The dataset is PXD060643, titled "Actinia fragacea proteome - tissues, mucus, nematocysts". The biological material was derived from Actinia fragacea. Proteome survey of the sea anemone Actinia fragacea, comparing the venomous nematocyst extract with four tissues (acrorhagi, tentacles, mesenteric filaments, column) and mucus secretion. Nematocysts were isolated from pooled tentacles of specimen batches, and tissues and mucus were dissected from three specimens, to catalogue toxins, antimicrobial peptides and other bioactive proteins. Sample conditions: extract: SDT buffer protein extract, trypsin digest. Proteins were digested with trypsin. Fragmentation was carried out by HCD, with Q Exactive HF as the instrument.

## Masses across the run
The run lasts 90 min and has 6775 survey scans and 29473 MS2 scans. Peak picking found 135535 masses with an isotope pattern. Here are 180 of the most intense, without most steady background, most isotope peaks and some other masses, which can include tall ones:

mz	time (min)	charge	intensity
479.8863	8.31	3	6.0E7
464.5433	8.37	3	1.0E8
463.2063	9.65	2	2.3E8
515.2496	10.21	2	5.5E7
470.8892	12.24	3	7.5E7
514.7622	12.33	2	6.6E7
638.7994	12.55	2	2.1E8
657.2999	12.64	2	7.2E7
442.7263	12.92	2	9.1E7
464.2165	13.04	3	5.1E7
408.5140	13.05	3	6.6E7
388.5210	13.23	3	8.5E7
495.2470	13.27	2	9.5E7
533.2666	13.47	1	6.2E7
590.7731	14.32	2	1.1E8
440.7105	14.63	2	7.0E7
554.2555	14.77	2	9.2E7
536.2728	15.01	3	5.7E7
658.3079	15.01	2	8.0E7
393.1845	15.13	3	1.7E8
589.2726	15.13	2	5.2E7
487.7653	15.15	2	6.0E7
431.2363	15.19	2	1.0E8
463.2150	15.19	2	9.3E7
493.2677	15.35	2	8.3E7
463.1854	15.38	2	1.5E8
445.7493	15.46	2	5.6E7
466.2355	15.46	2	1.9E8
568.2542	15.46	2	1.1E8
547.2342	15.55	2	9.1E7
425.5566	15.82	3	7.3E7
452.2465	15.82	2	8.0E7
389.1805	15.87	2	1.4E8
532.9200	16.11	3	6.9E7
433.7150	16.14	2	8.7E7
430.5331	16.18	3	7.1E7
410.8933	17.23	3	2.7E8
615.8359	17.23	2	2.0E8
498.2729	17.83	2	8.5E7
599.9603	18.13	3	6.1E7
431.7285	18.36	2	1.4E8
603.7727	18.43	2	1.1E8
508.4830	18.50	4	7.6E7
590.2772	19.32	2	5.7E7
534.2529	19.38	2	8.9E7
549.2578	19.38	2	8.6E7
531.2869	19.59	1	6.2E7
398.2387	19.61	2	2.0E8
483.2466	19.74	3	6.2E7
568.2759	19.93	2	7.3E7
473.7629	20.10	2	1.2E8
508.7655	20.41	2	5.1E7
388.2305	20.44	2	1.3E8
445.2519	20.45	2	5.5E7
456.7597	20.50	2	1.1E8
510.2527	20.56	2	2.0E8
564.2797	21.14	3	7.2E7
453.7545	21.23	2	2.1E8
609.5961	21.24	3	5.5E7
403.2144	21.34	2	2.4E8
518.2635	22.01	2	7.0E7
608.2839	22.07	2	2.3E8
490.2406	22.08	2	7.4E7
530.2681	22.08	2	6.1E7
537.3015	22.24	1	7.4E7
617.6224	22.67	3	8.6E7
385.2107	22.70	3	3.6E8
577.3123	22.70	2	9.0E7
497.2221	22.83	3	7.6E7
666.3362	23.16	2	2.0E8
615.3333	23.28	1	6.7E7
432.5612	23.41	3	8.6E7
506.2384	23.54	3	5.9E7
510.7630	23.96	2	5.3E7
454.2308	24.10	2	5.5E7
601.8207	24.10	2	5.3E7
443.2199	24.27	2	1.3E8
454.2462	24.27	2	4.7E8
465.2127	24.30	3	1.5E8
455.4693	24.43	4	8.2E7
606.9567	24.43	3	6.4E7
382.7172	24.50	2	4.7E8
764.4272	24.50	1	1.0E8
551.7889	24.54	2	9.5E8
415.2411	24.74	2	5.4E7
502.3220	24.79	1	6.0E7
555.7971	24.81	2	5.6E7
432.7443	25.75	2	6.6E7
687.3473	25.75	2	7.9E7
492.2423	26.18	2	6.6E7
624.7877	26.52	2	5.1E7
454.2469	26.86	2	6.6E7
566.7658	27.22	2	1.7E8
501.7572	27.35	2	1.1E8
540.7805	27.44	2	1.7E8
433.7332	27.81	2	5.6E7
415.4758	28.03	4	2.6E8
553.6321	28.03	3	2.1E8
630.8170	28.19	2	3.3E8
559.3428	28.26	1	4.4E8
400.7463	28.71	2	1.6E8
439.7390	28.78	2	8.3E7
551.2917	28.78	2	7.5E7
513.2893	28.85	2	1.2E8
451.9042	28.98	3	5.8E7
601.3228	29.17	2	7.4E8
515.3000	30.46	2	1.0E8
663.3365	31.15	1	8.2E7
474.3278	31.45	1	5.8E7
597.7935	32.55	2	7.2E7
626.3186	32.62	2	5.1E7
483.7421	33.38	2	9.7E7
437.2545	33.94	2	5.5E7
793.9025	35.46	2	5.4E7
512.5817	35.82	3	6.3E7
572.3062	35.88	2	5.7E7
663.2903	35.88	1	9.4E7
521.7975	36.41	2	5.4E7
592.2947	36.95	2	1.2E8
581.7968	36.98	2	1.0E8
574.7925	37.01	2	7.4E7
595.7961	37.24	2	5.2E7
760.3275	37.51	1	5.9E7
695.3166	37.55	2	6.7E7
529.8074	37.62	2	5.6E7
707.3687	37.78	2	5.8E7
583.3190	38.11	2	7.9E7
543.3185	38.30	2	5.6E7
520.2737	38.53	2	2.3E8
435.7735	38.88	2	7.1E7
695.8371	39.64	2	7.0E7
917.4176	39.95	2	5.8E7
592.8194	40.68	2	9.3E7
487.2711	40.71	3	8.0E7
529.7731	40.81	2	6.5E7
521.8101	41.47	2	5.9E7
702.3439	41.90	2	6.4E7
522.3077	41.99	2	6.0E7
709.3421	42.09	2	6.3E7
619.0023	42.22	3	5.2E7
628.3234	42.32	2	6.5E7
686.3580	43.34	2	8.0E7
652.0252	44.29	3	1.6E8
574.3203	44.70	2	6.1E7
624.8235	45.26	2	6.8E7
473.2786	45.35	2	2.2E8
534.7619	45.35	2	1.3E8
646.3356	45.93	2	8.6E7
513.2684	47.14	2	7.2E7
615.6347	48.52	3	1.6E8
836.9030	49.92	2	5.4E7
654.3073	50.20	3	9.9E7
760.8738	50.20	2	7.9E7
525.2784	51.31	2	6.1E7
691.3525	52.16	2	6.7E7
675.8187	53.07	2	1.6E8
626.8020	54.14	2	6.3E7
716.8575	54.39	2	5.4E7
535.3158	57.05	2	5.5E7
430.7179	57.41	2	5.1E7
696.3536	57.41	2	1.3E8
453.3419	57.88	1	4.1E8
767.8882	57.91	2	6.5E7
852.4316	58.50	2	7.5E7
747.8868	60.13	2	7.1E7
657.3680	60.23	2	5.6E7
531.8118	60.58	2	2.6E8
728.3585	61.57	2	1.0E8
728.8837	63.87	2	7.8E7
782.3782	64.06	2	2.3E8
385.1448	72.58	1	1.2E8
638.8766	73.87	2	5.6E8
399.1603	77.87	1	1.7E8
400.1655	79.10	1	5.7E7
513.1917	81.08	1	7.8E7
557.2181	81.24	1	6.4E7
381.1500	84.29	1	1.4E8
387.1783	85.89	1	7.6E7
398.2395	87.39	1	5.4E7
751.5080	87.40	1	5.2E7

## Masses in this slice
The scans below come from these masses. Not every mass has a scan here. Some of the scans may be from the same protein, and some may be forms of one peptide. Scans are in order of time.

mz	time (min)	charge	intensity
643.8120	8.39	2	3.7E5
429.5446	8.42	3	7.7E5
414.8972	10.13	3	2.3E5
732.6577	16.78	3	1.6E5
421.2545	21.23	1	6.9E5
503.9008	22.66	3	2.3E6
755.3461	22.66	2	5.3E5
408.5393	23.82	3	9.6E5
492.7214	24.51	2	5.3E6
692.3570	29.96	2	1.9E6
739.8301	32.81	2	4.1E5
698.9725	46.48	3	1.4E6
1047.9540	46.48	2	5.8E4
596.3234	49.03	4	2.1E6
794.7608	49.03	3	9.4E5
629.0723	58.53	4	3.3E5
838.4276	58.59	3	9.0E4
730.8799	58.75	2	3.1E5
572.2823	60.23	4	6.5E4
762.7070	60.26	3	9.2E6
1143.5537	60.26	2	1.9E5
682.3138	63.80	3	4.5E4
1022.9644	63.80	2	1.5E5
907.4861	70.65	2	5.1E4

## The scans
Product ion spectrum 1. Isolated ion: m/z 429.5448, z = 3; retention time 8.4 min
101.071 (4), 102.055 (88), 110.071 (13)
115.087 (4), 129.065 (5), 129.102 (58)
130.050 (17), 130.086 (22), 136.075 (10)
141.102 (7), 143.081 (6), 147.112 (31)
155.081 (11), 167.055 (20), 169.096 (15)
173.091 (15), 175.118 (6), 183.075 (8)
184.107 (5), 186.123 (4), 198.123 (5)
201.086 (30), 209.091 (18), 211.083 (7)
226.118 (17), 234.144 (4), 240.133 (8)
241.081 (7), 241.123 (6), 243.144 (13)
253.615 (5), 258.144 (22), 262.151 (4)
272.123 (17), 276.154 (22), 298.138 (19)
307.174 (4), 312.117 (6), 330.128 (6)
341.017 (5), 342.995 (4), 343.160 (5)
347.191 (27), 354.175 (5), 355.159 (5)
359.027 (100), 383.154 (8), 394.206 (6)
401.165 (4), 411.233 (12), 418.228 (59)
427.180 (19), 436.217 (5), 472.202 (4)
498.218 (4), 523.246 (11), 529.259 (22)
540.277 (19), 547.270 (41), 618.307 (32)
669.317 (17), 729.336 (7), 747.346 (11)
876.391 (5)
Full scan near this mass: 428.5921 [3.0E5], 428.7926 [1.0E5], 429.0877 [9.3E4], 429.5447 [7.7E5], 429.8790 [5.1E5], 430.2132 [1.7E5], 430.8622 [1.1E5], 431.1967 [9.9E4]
Potential peptides:
1. NKPAEEAEAAEK, 99%
Source protein: Failed axon connections homolog (LOC116292858, A0A6P8HM51, Actinia tenebrosa)
Fragment annotation: E immonium (102.055) | y(1)-18 (129.102) | y(1)-17 (130.086) | y(1) (147.112) | b(2)-17 (226.118) | b(2) (243.144) | y(2)-18 (258.144) | int AEA (272.123) | y(2) (276.154) | int PAE (298.138) | int AEE-18 (312.117) | int AEE (330.128) | int AEAA (343.160) | y(3) (347.191) | b(4)-17 (394.206) | int AEEA (401.165) | b(4) (411.233) | y(4) (418.228) | int PAEE (427.180) | int PAEEA (498.218) | b(5)-17 (523.246) | y(5)-18 (529.259) | b(5) (540.277) | y(5) (547.270) | y(6) (618.307) | b(6) (669.317) | y(7)-18 (729.336) | y(7) (747.346) | y(8) (876.391)

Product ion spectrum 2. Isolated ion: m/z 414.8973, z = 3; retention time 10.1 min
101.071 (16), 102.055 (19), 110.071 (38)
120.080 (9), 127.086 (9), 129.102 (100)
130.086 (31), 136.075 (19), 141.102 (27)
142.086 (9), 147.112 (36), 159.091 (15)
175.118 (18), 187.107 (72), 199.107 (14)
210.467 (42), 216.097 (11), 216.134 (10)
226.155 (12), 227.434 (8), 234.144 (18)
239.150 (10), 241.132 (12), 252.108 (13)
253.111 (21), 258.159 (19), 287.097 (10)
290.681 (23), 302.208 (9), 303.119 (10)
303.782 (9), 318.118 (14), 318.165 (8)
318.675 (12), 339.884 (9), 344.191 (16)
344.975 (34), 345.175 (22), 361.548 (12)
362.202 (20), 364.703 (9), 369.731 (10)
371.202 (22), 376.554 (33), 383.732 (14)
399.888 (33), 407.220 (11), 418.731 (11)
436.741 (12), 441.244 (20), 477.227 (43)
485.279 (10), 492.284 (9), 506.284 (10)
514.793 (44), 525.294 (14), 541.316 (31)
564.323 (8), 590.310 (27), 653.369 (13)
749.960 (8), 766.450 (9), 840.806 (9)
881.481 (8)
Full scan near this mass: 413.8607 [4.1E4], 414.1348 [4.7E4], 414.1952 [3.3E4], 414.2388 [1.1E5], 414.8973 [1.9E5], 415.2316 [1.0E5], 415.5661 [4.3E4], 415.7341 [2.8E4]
Potential peptides:
1. DVRPK(cam)LDQSK, 75%
Source protein: Failed axon connections homolog (LOC116292858, A0A6P8HM51, Actinia tenebrosa), if the peptide is right
Fragment annotation: Q immonium (101.071) | y(1)-18 (129.102) | y(1)-17 (130.086) | y(1) (147.112) | a(2) (187.107) | y(2)-18 (216.134) | y(2) (234.144) | b(5)-17^2 (318.675) | y(3)-18 (344.191) | y(3)-17 (345.175) | y(3) (362.202) | b(3) (371.202) | y(9)^3 (376.554) | b(6)^2 (383.732) | y(7)^2 (436.741) | b(7)^2 (441.244) | y(4) (477.227) | y(8)-17^2 (506.284) | y(8)^2 (514.793) | y(9)^2 (564.323) | y(5) (590.310) | b(5) (653.369) | b(6) (766.450) | b(7) (881.481)

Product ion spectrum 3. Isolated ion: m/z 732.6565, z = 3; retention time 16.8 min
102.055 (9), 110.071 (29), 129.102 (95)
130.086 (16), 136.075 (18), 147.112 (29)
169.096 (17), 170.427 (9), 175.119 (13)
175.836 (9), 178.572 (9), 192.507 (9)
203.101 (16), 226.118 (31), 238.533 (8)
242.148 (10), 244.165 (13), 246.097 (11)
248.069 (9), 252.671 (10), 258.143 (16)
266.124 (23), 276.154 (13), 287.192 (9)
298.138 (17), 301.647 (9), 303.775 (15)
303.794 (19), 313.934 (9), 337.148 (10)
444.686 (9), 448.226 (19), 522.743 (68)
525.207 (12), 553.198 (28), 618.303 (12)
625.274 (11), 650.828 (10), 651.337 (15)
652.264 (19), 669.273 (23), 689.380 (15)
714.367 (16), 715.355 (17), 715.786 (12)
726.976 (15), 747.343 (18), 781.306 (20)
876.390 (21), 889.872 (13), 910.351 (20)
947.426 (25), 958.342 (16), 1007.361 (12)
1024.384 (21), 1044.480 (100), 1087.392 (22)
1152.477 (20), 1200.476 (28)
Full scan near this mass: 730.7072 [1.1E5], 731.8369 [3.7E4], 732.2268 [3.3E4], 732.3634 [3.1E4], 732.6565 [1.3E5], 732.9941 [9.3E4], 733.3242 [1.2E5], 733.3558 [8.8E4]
Relative to scan 1, the neutral mass is about 909.34 Da heavier. Recurring here: that scan's y(1), y(2), y(6), y(7) and y(8). Shifted by that mass: that scan's b(2) to 1152.477 (b(10) here).
Potential peptides:
1. GDENHVEENKPAEEAEAAEK, 99%
Source protein: Failed axon connections homolog (LOC116292858, A0A6P8HM51, Actinia tenebrosa)
Fragment annotation: E immonium (102.055) | H immonium (110.071) | y(1)-18 (129.102) | y(1)-17 (130.086) | y(1) (147.112) | int PA (169.096) | y(2)-18 (258.143) | y(2) (276.154) | int PAE (298.138) | y(10)^2 (522.743) | b(5) (553.198) | y(6) (618.303) | b(11)^2 (625.274) | b(6) (652.264) | prec-17^3 (726.976) | y(7) (747.343) | b(7) (781.306) | y(8) (876.390) | b(16)^2 (889.872) | b(8) (910.351) | y(9) (947.426) | b(9)-17 (1007.361) | b(9) (1024.384) | y(10) (1044.480) | b(10) (1152.477)

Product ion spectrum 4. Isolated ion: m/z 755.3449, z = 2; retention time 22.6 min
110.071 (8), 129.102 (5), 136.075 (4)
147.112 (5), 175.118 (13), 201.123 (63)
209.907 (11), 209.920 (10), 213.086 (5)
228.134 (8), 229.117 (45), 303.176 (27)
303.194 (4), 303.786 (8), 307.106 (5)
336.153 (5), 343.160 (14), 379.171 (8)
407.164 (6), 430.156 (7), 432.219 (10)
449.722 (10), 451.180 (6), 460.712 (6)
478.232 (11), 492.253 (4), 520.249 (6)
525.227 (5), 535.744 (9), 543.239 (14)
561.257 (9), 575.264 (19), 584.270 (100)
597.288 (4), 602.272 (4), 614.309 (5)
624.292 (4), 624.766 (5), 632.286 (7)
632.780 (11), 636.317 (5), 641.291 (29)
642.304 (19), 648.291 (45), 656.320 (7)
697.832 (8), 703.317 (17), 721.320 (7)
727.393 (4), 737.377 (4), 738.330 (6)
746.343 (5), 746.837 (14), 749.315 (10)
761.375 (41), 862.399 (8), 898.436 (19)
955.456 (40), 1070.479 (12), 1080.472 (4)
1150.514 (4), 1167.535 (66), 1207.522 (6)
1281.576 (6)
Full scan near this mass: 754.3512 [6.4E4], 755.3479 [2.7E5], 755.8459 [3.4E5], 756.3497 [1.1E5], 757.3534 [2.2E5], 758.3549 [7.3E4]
Potential peptides:
1. DLNPDGHLSEEQR, 99%
Source protein: Failed axon connections homolog (LOC116292858, A0A6P8HM51, Actinia tenebrosa)
Fragment annotation: H immonium (110.071) | y(1) (175.118) | a(2) (201.123) | int PD (213.086) | int LN (228.134) | b(2) (229.117) | y(2) (303.176) | b(3) (343.160) | int PDGH (407.164) | y(3) (432.219) | y(7)^2 (449.722) | y(8)^2 (478.232) | int PDGHL (520.249) | y(9)^2 (535.744) | y(4) (561.257) | y(10)-18^2 (575.264) | y(10)^2 (584.270) | y(11)-18^2 (632.286) | y(11)-17^2 (632.780) | y(11)^2 (641.291) | y(5) (648.291) | y(12)^2 (697.832) | a(7) (721.320) | prec-18^2 (746.343) | prec-17^2 (746.837) | b(7) (749.315) | y(6) (761.375) | b(8) (862.399) | y(7) (898.436) | y(8) (955.456) | y(9) (1070.479) | y(10)-17 (1150.514) | y(10) (1167.535) | b(11) (1207.522) | y(11) (1281.576)

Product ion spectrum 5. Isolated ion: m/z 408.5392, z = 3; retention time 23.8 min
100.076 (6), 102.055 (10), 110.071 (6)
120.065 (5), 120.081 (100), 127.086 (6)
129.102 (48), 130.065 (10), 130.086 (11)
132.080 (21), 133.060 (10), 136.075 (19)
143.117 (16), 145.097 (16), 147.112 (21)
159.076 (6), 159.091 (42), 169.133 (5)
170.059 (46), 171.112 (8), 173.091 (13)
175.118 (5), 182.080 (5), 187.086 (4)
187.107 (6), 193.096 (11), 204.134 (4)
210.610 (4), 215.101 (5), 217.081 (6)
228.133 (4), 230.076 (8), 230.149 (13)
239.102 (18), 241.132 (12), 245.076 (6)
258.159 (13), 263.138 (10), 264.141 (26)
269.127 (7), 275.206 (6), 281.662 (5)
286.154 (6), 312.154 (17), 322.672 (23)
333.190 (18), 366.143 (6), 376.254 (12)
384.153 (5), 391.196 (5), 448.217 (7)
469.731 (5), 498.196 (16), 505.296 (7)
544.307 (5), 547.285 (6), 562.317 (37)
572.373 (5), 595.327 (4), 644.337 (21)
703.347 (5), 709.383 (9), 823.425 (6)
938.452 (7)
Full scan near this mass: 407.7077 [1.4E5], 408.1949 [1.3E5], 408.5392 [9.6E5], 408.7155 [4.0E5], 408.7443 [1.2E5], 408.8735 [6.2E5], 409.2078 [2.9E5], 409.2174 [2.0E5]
Potential peptides:
1. WVDNFGETKK, 99%
Source protein: Failed axon connections homolog (LOC116292858, A0A6P8HM51, Actinia tenebrosa)
Fragment annotation: E immonium (102.055) | F immonium (120.081) | y(1)-18 (129.102) | y(1)-17 (130.086) | y(1) (147.112) | W immonium (159.091) | a(2) (258.159) | y(2) (275.206) | y(5)^2 (281.662) | b(2) (286.154) | y(3) (376.254) | y(8)^2 (469.731) | b(4)-17 (498.196) | y(4) (505.296) | y(5)-18 (544.307) | y(5) (562.317) | y(6) (709.383) | y(7) (823.425) | y(8) (938.452)

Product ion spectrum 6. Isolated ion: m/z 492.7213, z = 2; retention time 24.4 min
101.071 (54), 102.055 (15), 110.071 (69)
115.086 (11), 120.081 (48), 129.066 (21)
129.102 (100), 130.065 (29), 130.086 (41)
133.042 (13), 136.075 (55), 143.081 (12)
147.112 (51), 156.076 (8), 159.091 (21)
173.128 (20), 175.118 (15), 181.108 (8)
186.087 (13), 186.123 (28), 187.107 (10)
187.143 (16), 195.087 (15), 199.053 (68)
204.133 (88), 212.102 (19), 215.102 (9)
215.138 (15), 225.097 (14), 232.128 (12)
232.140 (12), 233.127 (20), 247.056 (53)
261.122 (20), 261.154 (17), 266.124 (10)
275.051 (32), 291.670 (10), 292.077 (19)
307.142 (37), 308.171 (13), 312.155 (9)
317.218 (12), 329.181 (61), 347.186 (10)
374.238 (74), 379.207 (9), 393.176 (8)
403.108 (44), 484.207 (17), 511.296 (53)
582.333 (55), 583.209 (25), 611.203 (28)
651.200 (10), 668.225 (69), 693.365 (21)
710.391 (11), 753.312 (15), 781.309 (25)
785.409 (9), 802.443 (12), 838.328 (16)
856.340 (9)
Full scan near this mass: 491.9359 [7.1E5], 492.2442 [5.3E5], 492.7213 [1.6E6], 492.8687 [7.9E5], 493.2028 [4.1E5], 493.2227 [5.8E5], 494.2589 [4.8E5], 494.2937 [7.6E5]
Potential peptides:
1. C(pyrocam)MQAHGIGK, 75%
Source protein: Failed axon connections homolog (LOC116292858, A0A6P8HM51, Actinia tenebrosa), if the peptide is right
Fragment annotation: Q immonium (101.071) | H immonium (110.071) | y(1)-18 (129.102) | y(1)-17 (130.086) | y(1) (147.112) | y(2)-18 (186.123) | y(2)-17 (187.107) | int HG (195.087) | y(2) (204.133) | a(2) (247.056) | int AHG (266.124) | b(2) (275.051) | y(6)^2 (291.670) | int HGI (308.171) | y(3) (317.218) | y(7)-17^2 (347.186) | y(4) (374.238) | int AHGI (379.207) | b(3) (403.108) | prec-17^2 (484.207) | y(5) (511.296) | y(6) (582.333) | a(5) (583.209) | b(5) (611.203) | b(6)-17 (651.200) | b(6) (668.225) | y(7)-17 (693.365) | y(7) (710.391) | a(7) (753.312) | b(7) (781.309) | b(8) (838.328)

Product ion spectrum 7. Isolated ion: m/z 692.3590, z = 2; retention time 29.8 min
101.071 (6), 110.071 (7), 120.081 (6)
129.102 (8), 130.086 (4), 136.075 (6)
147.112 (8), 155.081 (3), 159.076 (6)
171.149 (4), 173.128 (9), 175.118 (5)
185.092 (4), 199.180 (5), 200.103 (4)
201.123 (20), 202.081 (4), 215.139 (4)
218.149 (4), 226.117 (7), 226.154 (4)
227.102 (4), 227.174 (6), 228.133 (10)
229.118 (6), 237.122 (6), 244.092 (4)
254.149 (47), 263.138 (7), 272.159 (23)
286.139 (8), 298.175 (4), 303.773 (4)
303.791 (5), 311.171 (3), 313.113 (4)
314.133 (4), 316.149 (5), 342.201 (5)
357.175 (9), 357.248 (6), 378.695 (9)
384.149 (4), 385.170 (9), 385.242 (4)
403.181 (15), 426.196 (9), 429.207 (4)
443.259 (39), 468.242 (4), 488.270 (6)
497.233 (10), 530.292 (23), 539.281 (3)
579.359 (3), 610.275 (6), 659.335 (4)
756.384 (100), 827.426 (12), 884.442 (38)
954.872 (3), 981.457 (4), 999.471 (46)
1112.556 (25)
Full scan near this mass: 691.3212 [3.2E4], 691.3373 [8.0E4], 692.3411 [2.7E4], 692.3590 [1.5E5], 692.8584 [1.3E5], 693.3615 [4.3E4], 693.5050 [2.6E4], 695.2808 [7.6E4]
Potential peptides:
1. ASIIDGAPESPQAK, 99%
Source protein: Failed axon connections homolog (LOC116292858, A0A6P8HM51, Actinia tenebrosa)
Fragment annotation: Q immonium (101.071) | y(1)-18 (129.102) | y(1)-17 (130.086) | y(1) (147.112) | b(2) (159.076) | int SP (185.092) | int II-28 (199.180) | int QA (200.103) | y(2)-17 (201.123) | y(2) (218.149) | int PQ (226.117) | int PE (227.102) | int II (227.174) | int ID (229.118) | int DGA (244.092) | b(3)-18 (254.149) | b(3) (272.159) | int IDG (286.139) | int PES (314.133) | int IID (342.201) | int IDGA (357.175) | a(4) (357.248) | y(7)^2 (378.695) | int APES (385.170) | b(4) (385.242) | y(4) (443.259) | y(5) (530.292) | b(6)-18 (539.281) | y(6) (659.335) | y(7) (756.384) | y(8) (827.426) | y(9) (884.442) | y(10)-18 (981.457) | y(10) (999.471) | y(11) (1112.556)

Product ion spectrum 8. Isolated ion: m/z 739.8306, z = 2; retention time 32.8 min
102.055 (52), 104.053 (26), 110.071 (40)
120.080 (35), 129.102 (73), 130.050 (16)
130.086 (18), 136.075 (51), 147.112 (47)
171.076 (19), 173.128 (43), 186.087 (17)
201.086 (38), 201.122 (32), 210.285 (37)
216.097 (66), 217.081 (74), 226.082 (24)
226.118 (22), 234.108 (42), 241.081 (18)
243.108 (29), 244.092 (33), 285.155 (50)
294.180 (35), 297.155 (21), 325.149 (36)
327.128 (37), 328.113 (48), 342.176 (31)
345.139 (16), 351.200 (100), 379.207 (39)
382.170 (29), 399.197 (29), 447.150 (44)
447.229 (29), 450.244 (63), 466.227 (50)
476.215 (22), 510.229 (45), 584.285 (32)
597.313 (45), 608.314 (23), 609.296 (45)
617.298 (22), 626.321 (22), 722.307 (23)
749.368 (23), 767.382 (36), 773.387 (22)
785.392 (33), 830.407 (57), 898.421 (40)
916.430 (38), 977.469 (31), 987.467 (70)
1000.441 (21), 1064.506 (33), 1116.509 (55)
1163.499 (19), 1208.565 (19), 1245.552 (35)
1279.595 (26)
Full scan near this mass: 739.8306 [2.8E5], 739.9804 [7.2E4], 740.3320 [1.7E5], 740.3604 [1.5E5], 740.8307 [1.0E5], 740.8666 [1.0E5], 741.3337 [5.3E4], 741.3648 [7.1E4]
Potential peptides:
1. AVAHAFSTMAEENT, 99%
Source protein: Failed axon connections homolog (LOC116292858, A0A6P8HM51, Actinia tenebrosa)
Fragment annotation: y(1)-18 (102.055) | M immonium (104.053) | H immonium (110.071) | F immonium (120.080) | y(2)-18 (216.097) | y(2)-17 (217.081) | y(2) (234.108) | y(3)-18 (345.139) | b(4) (379.207) | b(5) (450.244) | b(6) (597.313) | b(8)-18 (767.382) | b(8) (785.392) | b(9)-18 (898.421) | b(9) (916.430) | b(10) (987.467) | b(11) (1116.509) | b(12) (1245.552)

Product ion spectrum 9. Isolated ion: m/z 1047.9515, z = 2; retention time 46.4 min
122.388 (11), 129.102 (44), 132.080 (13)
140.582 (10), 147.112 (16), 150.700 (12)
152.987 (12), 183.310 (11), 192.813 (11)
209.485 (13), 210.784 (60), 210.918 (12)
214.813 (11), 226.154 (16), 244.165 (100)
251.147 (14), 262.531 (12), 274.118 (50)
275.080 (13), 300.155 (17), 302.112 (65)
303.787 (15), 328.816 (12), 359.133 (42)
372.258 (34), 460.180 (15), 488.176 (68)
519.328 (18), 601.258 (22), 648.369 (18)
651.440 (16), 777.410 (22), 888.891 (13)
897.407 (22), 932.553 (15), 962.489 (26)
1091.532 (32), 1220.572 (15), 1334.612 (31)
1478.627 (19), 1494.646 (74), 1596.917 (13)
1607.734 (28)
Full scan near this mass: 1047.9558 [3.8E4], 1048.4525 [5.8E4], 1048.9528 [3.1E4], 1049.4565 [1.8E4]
Potential peptides:
1. DWGEIC(cam)NEENAEEFKPK, 99%
Source protein: Failed axon connections homolog (LOC116292858, A0A6P8HM51, Actinia tenebrosa)
Fragment annotation: y(1)-18 (129.102) | y(1) (147.112) | y(2)-18 (226.154) | y(2) (244.165) | a(2) (274.118) | int C(cam)N (275.080) | int GEI (300.155) | b(2) (302.112) | b(3) (359.133) | y(3) (372.258) | a(4) (460.180) | b(4) (488.176) | y(4) (519.328) | b(5) (601.258) | y(5) (648.369) | y(6) (777.410) | y(15)-17^2 (888.891) | y(15)^2 (897.407) | y(8) (962.489) | y(9) (1091.532) | y(10) (1220.572) | y(11) (1334.612) | y(12) (1494.646) | y(13) (1607.734)

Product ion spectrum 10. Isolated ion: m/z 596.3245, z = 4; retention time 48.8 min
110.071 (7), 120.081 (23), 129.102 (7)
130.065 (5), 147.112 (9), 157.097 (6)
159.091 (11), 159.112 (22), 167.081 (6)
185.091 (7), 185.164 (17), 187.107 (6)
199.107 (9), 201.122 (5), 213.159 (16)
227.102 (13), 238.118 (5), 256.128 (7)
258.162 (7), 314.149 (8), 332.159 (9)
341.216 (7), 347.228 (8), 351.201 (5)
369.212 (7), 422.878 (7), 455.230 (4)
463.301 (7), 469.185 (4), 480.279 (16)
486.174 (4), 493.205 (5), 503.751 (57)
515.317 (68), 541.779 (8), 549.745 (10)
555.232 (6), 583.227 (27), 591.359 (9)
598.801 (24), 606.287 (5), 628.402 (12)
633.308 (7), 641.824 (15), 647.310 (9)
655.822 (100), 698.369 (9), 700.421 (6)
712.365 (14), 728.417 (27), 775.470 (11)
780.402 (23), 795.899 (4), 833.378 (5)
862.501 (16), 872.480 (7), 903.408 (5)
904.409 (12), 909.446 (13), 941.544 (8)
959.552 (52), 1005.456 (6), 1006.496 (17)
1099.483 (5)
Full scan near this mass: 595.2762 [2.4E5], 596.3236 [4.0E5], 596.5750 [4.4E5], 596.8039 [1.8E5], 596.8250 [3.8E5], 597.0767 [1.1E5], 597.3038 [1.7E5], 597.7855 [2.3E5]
Potential peptides:
1. VILHQHPPC(cam)NNIPSFLPASLK, 99%
Source protein: Failed axon connections homolog (LOC116292858, A0A6P8HM51, Actinia tenebrosa)
Fragment annotation: H immonium (110.071) | F immonium (120.081) | y(1)-18 (129.102) | y(1) (147.112) | int PS-28 (157.097) | int PS-18 (167.081) | int PS (185.091) | a(2) (185.164) | y(4)-17^2 (201.122) | b(2) (213.159) | int PAS-18 (238.118) | int PAS (256.128) | y(5)^2 (258.162) | int PSF-18 (314.149) | int PSF (332.159) | y(3) (347.228) | int LPAS (369.212) | b(4) (463.301) | int PPC(cam)N (469.185) | y(9)^2 (480.279) | int PC(cam)NN (486.174) | y(5) (515.317) | b(9)^2 (541.779) | int PPC(cam)NN (583.227) | b(5) (591.359) | b(10)^2 (598.801) | y(6) (628.402) | b(11)-17^2 (647.310) | b(11)^2 (655.822) | a(6) (700.421) | b(12)^2 (712.365) | b(6) (728.417) | y(7) (775.470) | b(14)-17^2 (795.899) | y(8) (862.501) | y(9)-18 (941.544) | y(9) (959.552)

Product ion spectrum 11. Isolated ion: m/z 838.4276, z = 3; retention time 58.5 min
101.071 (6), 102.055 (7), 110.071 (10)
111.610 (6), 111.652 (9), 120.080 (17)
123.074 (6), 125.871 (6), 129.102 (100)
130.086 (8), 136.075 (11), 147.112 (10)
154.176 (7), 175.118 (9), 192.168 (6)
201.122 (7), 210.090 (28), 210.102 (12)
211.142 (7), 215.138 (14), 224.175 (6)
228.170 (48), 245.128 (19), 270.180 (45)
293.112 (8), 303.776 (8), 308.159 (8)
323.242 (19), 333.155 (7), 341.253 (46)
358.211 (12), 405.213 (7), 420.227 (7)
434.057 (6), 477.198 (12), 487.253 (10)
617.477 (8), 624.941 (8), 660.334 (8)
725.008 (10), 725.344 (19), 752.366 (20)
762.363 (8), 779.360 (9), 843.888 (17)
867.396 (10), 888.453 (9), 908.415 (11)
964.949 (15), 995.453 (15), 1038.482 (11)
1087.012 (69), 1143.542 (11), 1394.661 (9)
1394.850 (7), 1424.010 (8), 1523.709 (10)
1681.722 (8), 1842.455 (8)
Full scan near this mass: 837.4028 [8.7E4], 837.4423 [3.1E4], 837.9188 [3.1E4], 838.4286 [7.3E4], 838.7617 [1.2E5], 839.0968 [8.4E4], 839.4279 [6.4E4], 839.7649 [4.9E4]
Potential peptides:
1. VKLPFIEYEGDKVQDANFC(cam)IK, 99%
Source protein: Failed axon connections homolog (LOC116292858, A0A6P8HM51, Actinia tenebrosa)
Fragment annotation: Q immonium (101.071) | E immonium (102.055) | F immonium (120.080) | y(1)-18 (129.102) | y(1)-17 (130.086) | Y immonium (136.075) | y(1) (147.112) | b(2)-17 (211.142) | b(2) (228.170) | int PF (245.128) | int EY (293.112) | b(3)-18 (323.242) | int ANF (333.155) | b(3) (341.253) | int LPF (358.211) | y(3) (420.227) | int PFIE (487.253) | y(18)^3 (725.008) | y(18)^3 isotope (725.344) | y(6) (752.366) | y(13)^2 (762.363) | int PFIEYE (779.360) | y(14)^2 (843.888) | y(7) (867.396) | y(15)^2 (908.415) | y(16)^2 (964.949) | y(8) (995.453) | y(17)^2 (1038.482) | y(18)^2 (1087.012) | y(19)^2 (1143.542) | y(12) (1394.661) | y(13) (1523.709)

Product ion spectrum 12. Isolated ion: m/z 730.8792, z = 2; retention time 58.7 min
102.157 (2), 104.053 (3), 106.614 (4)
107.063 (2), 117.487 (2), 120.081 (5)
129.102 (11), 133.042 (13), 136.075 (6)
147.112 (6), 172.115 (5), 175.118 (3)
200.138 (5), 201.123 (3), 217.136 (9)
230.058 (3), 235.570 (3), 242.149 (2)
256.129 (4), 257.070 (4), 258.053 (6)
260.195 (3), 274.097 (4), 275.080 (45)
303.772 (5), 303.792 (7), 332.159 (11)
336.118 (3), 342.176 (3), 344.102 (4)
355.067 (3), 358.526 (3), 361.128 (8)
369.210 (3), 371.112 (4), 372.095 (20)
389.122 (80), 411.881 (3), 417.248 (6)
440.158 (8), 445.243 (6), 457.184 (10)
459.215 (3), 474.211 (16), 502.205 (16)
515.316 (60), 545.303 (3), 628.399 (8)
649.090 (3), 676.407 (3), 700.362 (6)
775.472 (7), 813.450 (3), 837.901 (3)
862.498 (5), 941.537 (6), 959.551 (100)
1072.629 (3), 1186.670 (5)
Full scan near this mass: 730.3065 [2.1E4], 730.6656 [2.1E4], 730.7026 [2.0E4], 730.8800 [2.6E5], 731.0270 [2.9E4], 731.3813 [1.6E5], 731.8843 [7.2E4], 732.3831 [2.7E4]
Relative to scan 10, the neutral mass is about 921.53 Da lighter. Recurring here: that scan's y(1), y(5), y(6), y(7), y(8) and y(9).
Potential peptides:
1. C(cam)NNIPSFLPASLK, 99%
Source protein: Failed axon connections homolog (LOC116292858, A0A6P8HM51, Actinia tenebrosa)
Fragment annotation: F immonium (120.081) | y(1)-18 (129.102) | a(1) (133.042) | y(1) (147.112) | int SL (201.123) | int PAS (256.129) | b(2)-18 (257.070) | b(2)-17 (258.053) | y(2) (260.195) | b(2) (275.080) | int PSF (332.159) | int NNI (342.176) | a(3) (361.128) | int LPAS (369.210) | b(3)-18 (371.112) | b(3)-17 (372.095) | b(3) (389.122) | int IPSF (445.243) | a(4) (474.211) | b(4) (502.205) | y(5) (515.316) | y(6) (628.399) | y(7) (775.472) | y(8) (862.498) | y(9)-18 (941.537) | y(9) (959.551) | y(10) (1072.629) | y(11) (1186.670)

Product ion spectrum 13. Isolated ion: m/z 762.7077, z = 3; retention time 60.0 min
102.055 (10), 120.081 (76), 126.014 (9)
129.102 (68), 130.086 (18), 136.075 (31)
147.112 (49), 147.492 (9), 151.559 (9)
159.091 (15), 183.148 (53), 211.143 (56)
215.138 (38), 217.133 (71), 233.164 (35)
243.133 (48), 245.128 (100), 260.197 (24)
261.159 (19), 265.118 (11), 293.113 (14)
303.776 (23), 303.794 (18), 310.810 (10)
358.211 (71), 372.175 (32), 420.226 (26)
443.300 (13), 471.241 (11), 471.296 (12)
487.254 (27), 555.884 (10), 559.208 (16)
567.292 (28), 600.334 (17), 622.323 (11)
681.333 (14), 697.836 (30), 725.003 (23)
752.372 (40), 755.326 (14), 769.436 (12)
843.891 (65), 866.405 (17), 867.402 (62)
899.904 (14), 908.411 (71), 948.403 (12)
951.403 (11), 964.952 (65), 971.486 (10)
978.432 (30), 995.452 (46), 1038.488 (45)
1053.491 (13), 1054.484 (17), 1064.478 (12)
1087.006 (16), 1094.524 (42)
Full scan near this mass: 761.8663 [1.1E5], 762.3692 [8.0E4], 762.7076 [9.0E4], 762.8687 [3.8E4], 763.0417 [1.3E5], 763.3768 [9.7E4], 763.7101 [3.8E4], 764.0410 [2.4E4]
Relative to scan 11, the neutral mass is about 227.16 Da lighter. Shared peaks include that scan's y(6), y(7), y(8), y(14)^2, y(15)^2, y(16)^2, y(17)^2 and y(18)^2.
Potential peptides:
1. LPFIEYEGDKVQDANFC(cam)IK, 99%
Source protein: Failed axon connections homolog (LOC116292858, A0A6P8HM51, Actinia tenebrosa)
Fragment annotation: E immonium (102.055) | F immonium (120.081) | y(1)-18 (129.102) | y(1)-17 (130.086) | Y immonium (136.075) | y(1) (147.112) | a(2) (183.148) | b(2) (211.143) | int IE-28 (215.138) | int PF-28 (217.133) | int FI-28 (233.164) | int IE (243.133) | int PF (245.128) | y(2) (260.197) | int FI (261.159) | int EY-28 (265.118) | int EY (293.113) | b(3) (358.211) | y(3) (420.226) | a(4) (443.300) | b(4) (471.296) | int PFIE (487.254) | y(4) (567.292) | b(5) (600.334) | y(5) (681.333) | y(12)^2 (697.836) | y(6) (752.372) | y(14)^2 (843.891) | y(7) (867.402) | y(15)-17^2 (899.904) | y(15)^2 (908.411) | y(16)^2 (964.952) | y(8)-17 (978.432) | y(8) (995.452) | y(17)^2 (1038.488) | b(9) (1064.478) | y(18)^2 (1087.006) | y(9) (1094.524)

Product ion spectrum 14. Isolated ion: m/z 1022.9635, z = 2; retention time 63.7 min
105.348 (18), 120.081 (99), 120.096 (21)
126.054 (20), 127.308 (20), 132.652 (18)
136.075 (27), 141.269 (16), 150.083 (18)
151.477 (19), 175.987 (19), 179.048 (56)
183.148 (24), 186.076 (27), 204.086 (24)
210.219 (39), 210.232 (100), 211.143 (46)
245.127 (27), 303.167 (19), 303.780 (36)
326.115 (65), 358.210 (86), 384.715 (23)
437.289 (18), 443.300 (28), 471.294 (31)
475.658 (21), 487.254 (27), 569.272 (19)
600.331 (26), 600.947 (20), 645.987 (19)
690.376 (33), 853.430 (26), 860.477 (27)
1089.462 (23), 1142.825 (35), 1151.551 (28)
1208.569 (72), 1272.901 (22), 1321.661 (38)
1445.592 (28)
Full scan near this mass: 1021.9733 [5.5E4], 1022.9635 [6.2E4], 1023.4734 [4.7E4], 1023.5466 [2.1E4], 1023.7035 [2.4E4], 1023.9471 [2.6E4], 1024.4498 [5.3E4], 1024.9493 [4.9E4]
Compared with scan 13, this peptide measures about 241.19 Da lighter. The peaks in common include that scan's b(2), b(3), b(4) and b(5).
Potential peptides:
1. LPFIEYEGDKVQDANFC(cam), 85%
Source protein: Failed axon connections homolog (LOC116292858, A0A6P8HM51, Actinia tenebrosa)
Fragment annotation: F immonium (120.081) | Y immonium (136.075) | y(1) (179.048) | a(2) (183.148) | b(2) (211.143) | y(2) (326.115) | b(3) (358.210) | a(4) (443.300) | b(4) (471.294) | int PFIE (487.254) | b(5) (600.331) | y(12) (1445.592)

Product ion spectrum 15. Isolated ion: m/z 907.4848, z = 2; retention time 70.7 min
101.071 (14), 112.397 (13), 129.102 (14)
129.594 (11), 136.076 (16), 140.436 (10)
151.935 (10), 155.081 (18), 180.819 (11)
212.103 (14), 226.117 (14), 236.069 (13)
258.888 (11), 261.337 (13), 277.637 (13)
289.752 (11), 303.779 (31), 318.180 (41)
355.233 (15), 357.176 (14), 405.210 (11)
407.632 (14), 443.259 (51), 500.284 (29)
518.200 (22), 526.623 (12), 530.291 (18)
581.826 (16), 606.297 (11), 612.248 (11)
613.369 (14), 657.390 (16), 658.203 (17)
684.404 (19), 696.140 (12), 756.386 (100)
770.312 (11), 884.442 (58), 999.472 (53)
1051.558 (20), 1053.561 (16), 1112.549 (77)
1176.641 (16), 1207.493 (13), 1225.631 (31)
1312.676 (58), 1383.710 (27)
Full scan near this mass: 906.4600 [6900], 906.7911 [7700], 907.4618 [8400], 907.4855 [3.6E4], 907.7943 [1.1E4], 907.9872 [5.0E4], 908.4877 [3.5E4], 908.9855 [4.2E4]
Against scan 7, this peptide measures about 430.25 Da heavier. Shared peaks include that scan's y(4), y(5), y(7), y(9), y(10) and y(11).
Potential peptides:
1. FGLLASIIDGAPESPQAK, 99%
Source protein: Failed axon connections homolog (LOC116292858, A0A6P8HM51, Actinia tenebrosa)
Fragment annotation: Q immonium (101.071) | y(1)-18 (129.102) | int PQ (226.117) | b(3) (318.180) | int GLLA (355.233) | int IDGA (357.176) | y(4) (443.259) | y(5) (530.291) | b(7)-18 (684.404) | y(7) (756.386) | y(9) (884.442) | y(10) (999.472) | y(11) (1112.549) | y(12) (1225.631) | y(13) (1312.676) | y(14) (1383.710)

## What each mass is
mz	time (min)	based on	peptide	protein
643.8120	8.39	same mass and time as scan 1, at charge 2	NKPAEEAEAAEK	Failed axon connections homolog (A0A6P8HM51)
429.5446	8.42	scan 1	NKPAEEAEAAEK	Failed axon connections homolog (A0A6P8HM51)
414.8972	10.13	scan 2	DVRPK(cam)LDQSK (uncertain)	Failed axon connections homolog (A0A6P8HM51), if the peptide is right
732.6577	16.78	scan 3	GDENHVEENKPAEEAEAAEK	Failed axon connections homolog (A0A6P8HM51)
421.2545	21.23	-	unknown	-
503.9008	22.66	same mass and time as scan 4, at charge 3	DLNPDGHLSEEQR	Failed axon connections homolog (A0A6P8HM51)
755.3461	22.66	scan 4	DLNPDGHLSEEQR	Failed axon connections homolog (A0A6P8HM51)
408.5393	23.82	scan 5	WVDNFGETKK	Failed axon connections homolog (A0A6P8HM51)
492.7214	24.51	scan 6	C(pyrocam)MQAHGIGK (uncertain)	Failed axon connections homolog (A0A6P8HM51), if the peptide is right
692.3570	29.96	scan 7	ASIIDGAPESPQAK	Failed axon connections homolog (A0A6P8HM51)
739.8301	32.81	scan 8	AVAHAFSTMAEENT	Failed axon connections homolog (A0A6P8HM51)
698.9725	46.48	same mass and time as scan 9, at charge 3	DWGEIC(cam)NEENAEEFKPK	Failed axon connections homolog (A0A6P8HM51)
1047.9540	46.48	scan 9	DWGEIC(cam)NEENAEEFKPK	Failed axon connections homolog (A0A6P8HM51)
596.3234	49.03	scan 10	VILHQHPPC(cam)NNIPSFLPASLK	Failed axon connections homolog (A0A6P8HM51)
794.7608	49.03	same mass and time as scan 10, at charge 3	VILHQHPPC(cam)NNIPSFLPASLK	Failed axon connections homolog (A0A6P8HM51)
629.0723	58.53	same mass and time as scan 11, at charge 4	VKLPFIEYEGDKVQDANFC(cam)IK	Failed axon connections homolog (A0A6P8HM51)
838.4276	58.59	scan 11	VKLPFIEYEGDKVQDANFC(cam)IK	Failed axon connections homolog (A0A6P8HM51)
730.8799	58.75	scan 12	C(cam)NNIPSFLPASLK	Failed axon connections homolog (A0A6P8HM51)
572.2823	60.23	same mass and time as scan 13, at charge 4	LPFIEYEGDKVQDANFC(cam)IK	Failed axon connections homolog (A0A6P8HM51)
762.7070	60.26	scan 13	LPFIEYEGDKVQDANFC(cam)IK	Failed axon connections homolog (A0A6P8HM51)
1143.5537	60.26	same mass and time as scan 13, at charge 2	LPFIEYEGDKVQDANFC(cam)IK	Failed axon connections homolog (A0A6P8HM51)
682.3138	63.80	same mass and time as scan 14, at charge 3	LPFIEYEGDKVQDANFC(cam)	Failed axon connections homolog (A0A6P8HM51)
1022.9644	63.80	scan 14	LPFIEYEGDKVQDANFC(cam)	Failed axon connections homolog (A0A6P8HM51)
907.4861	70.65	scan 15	FGLLASIIDGAPESPQAK	Failed axon connections homolog (A0A6P8HM51)

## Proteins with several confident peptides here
- Scans 1, 3, 4, 5, 7, 8, 9, 10, 11, 12, 13, 14 and 15: 13 peptides of Failed axon connections homolog (LOC116292858, A0A6P8HM51, Actinia tenebrosa). These scans cover residues 22-41, 66-86, 111-131, 138-164, 173-182, 254-271 and 294-310 of its 402 residues. Scans 2 and 6 may belong here too.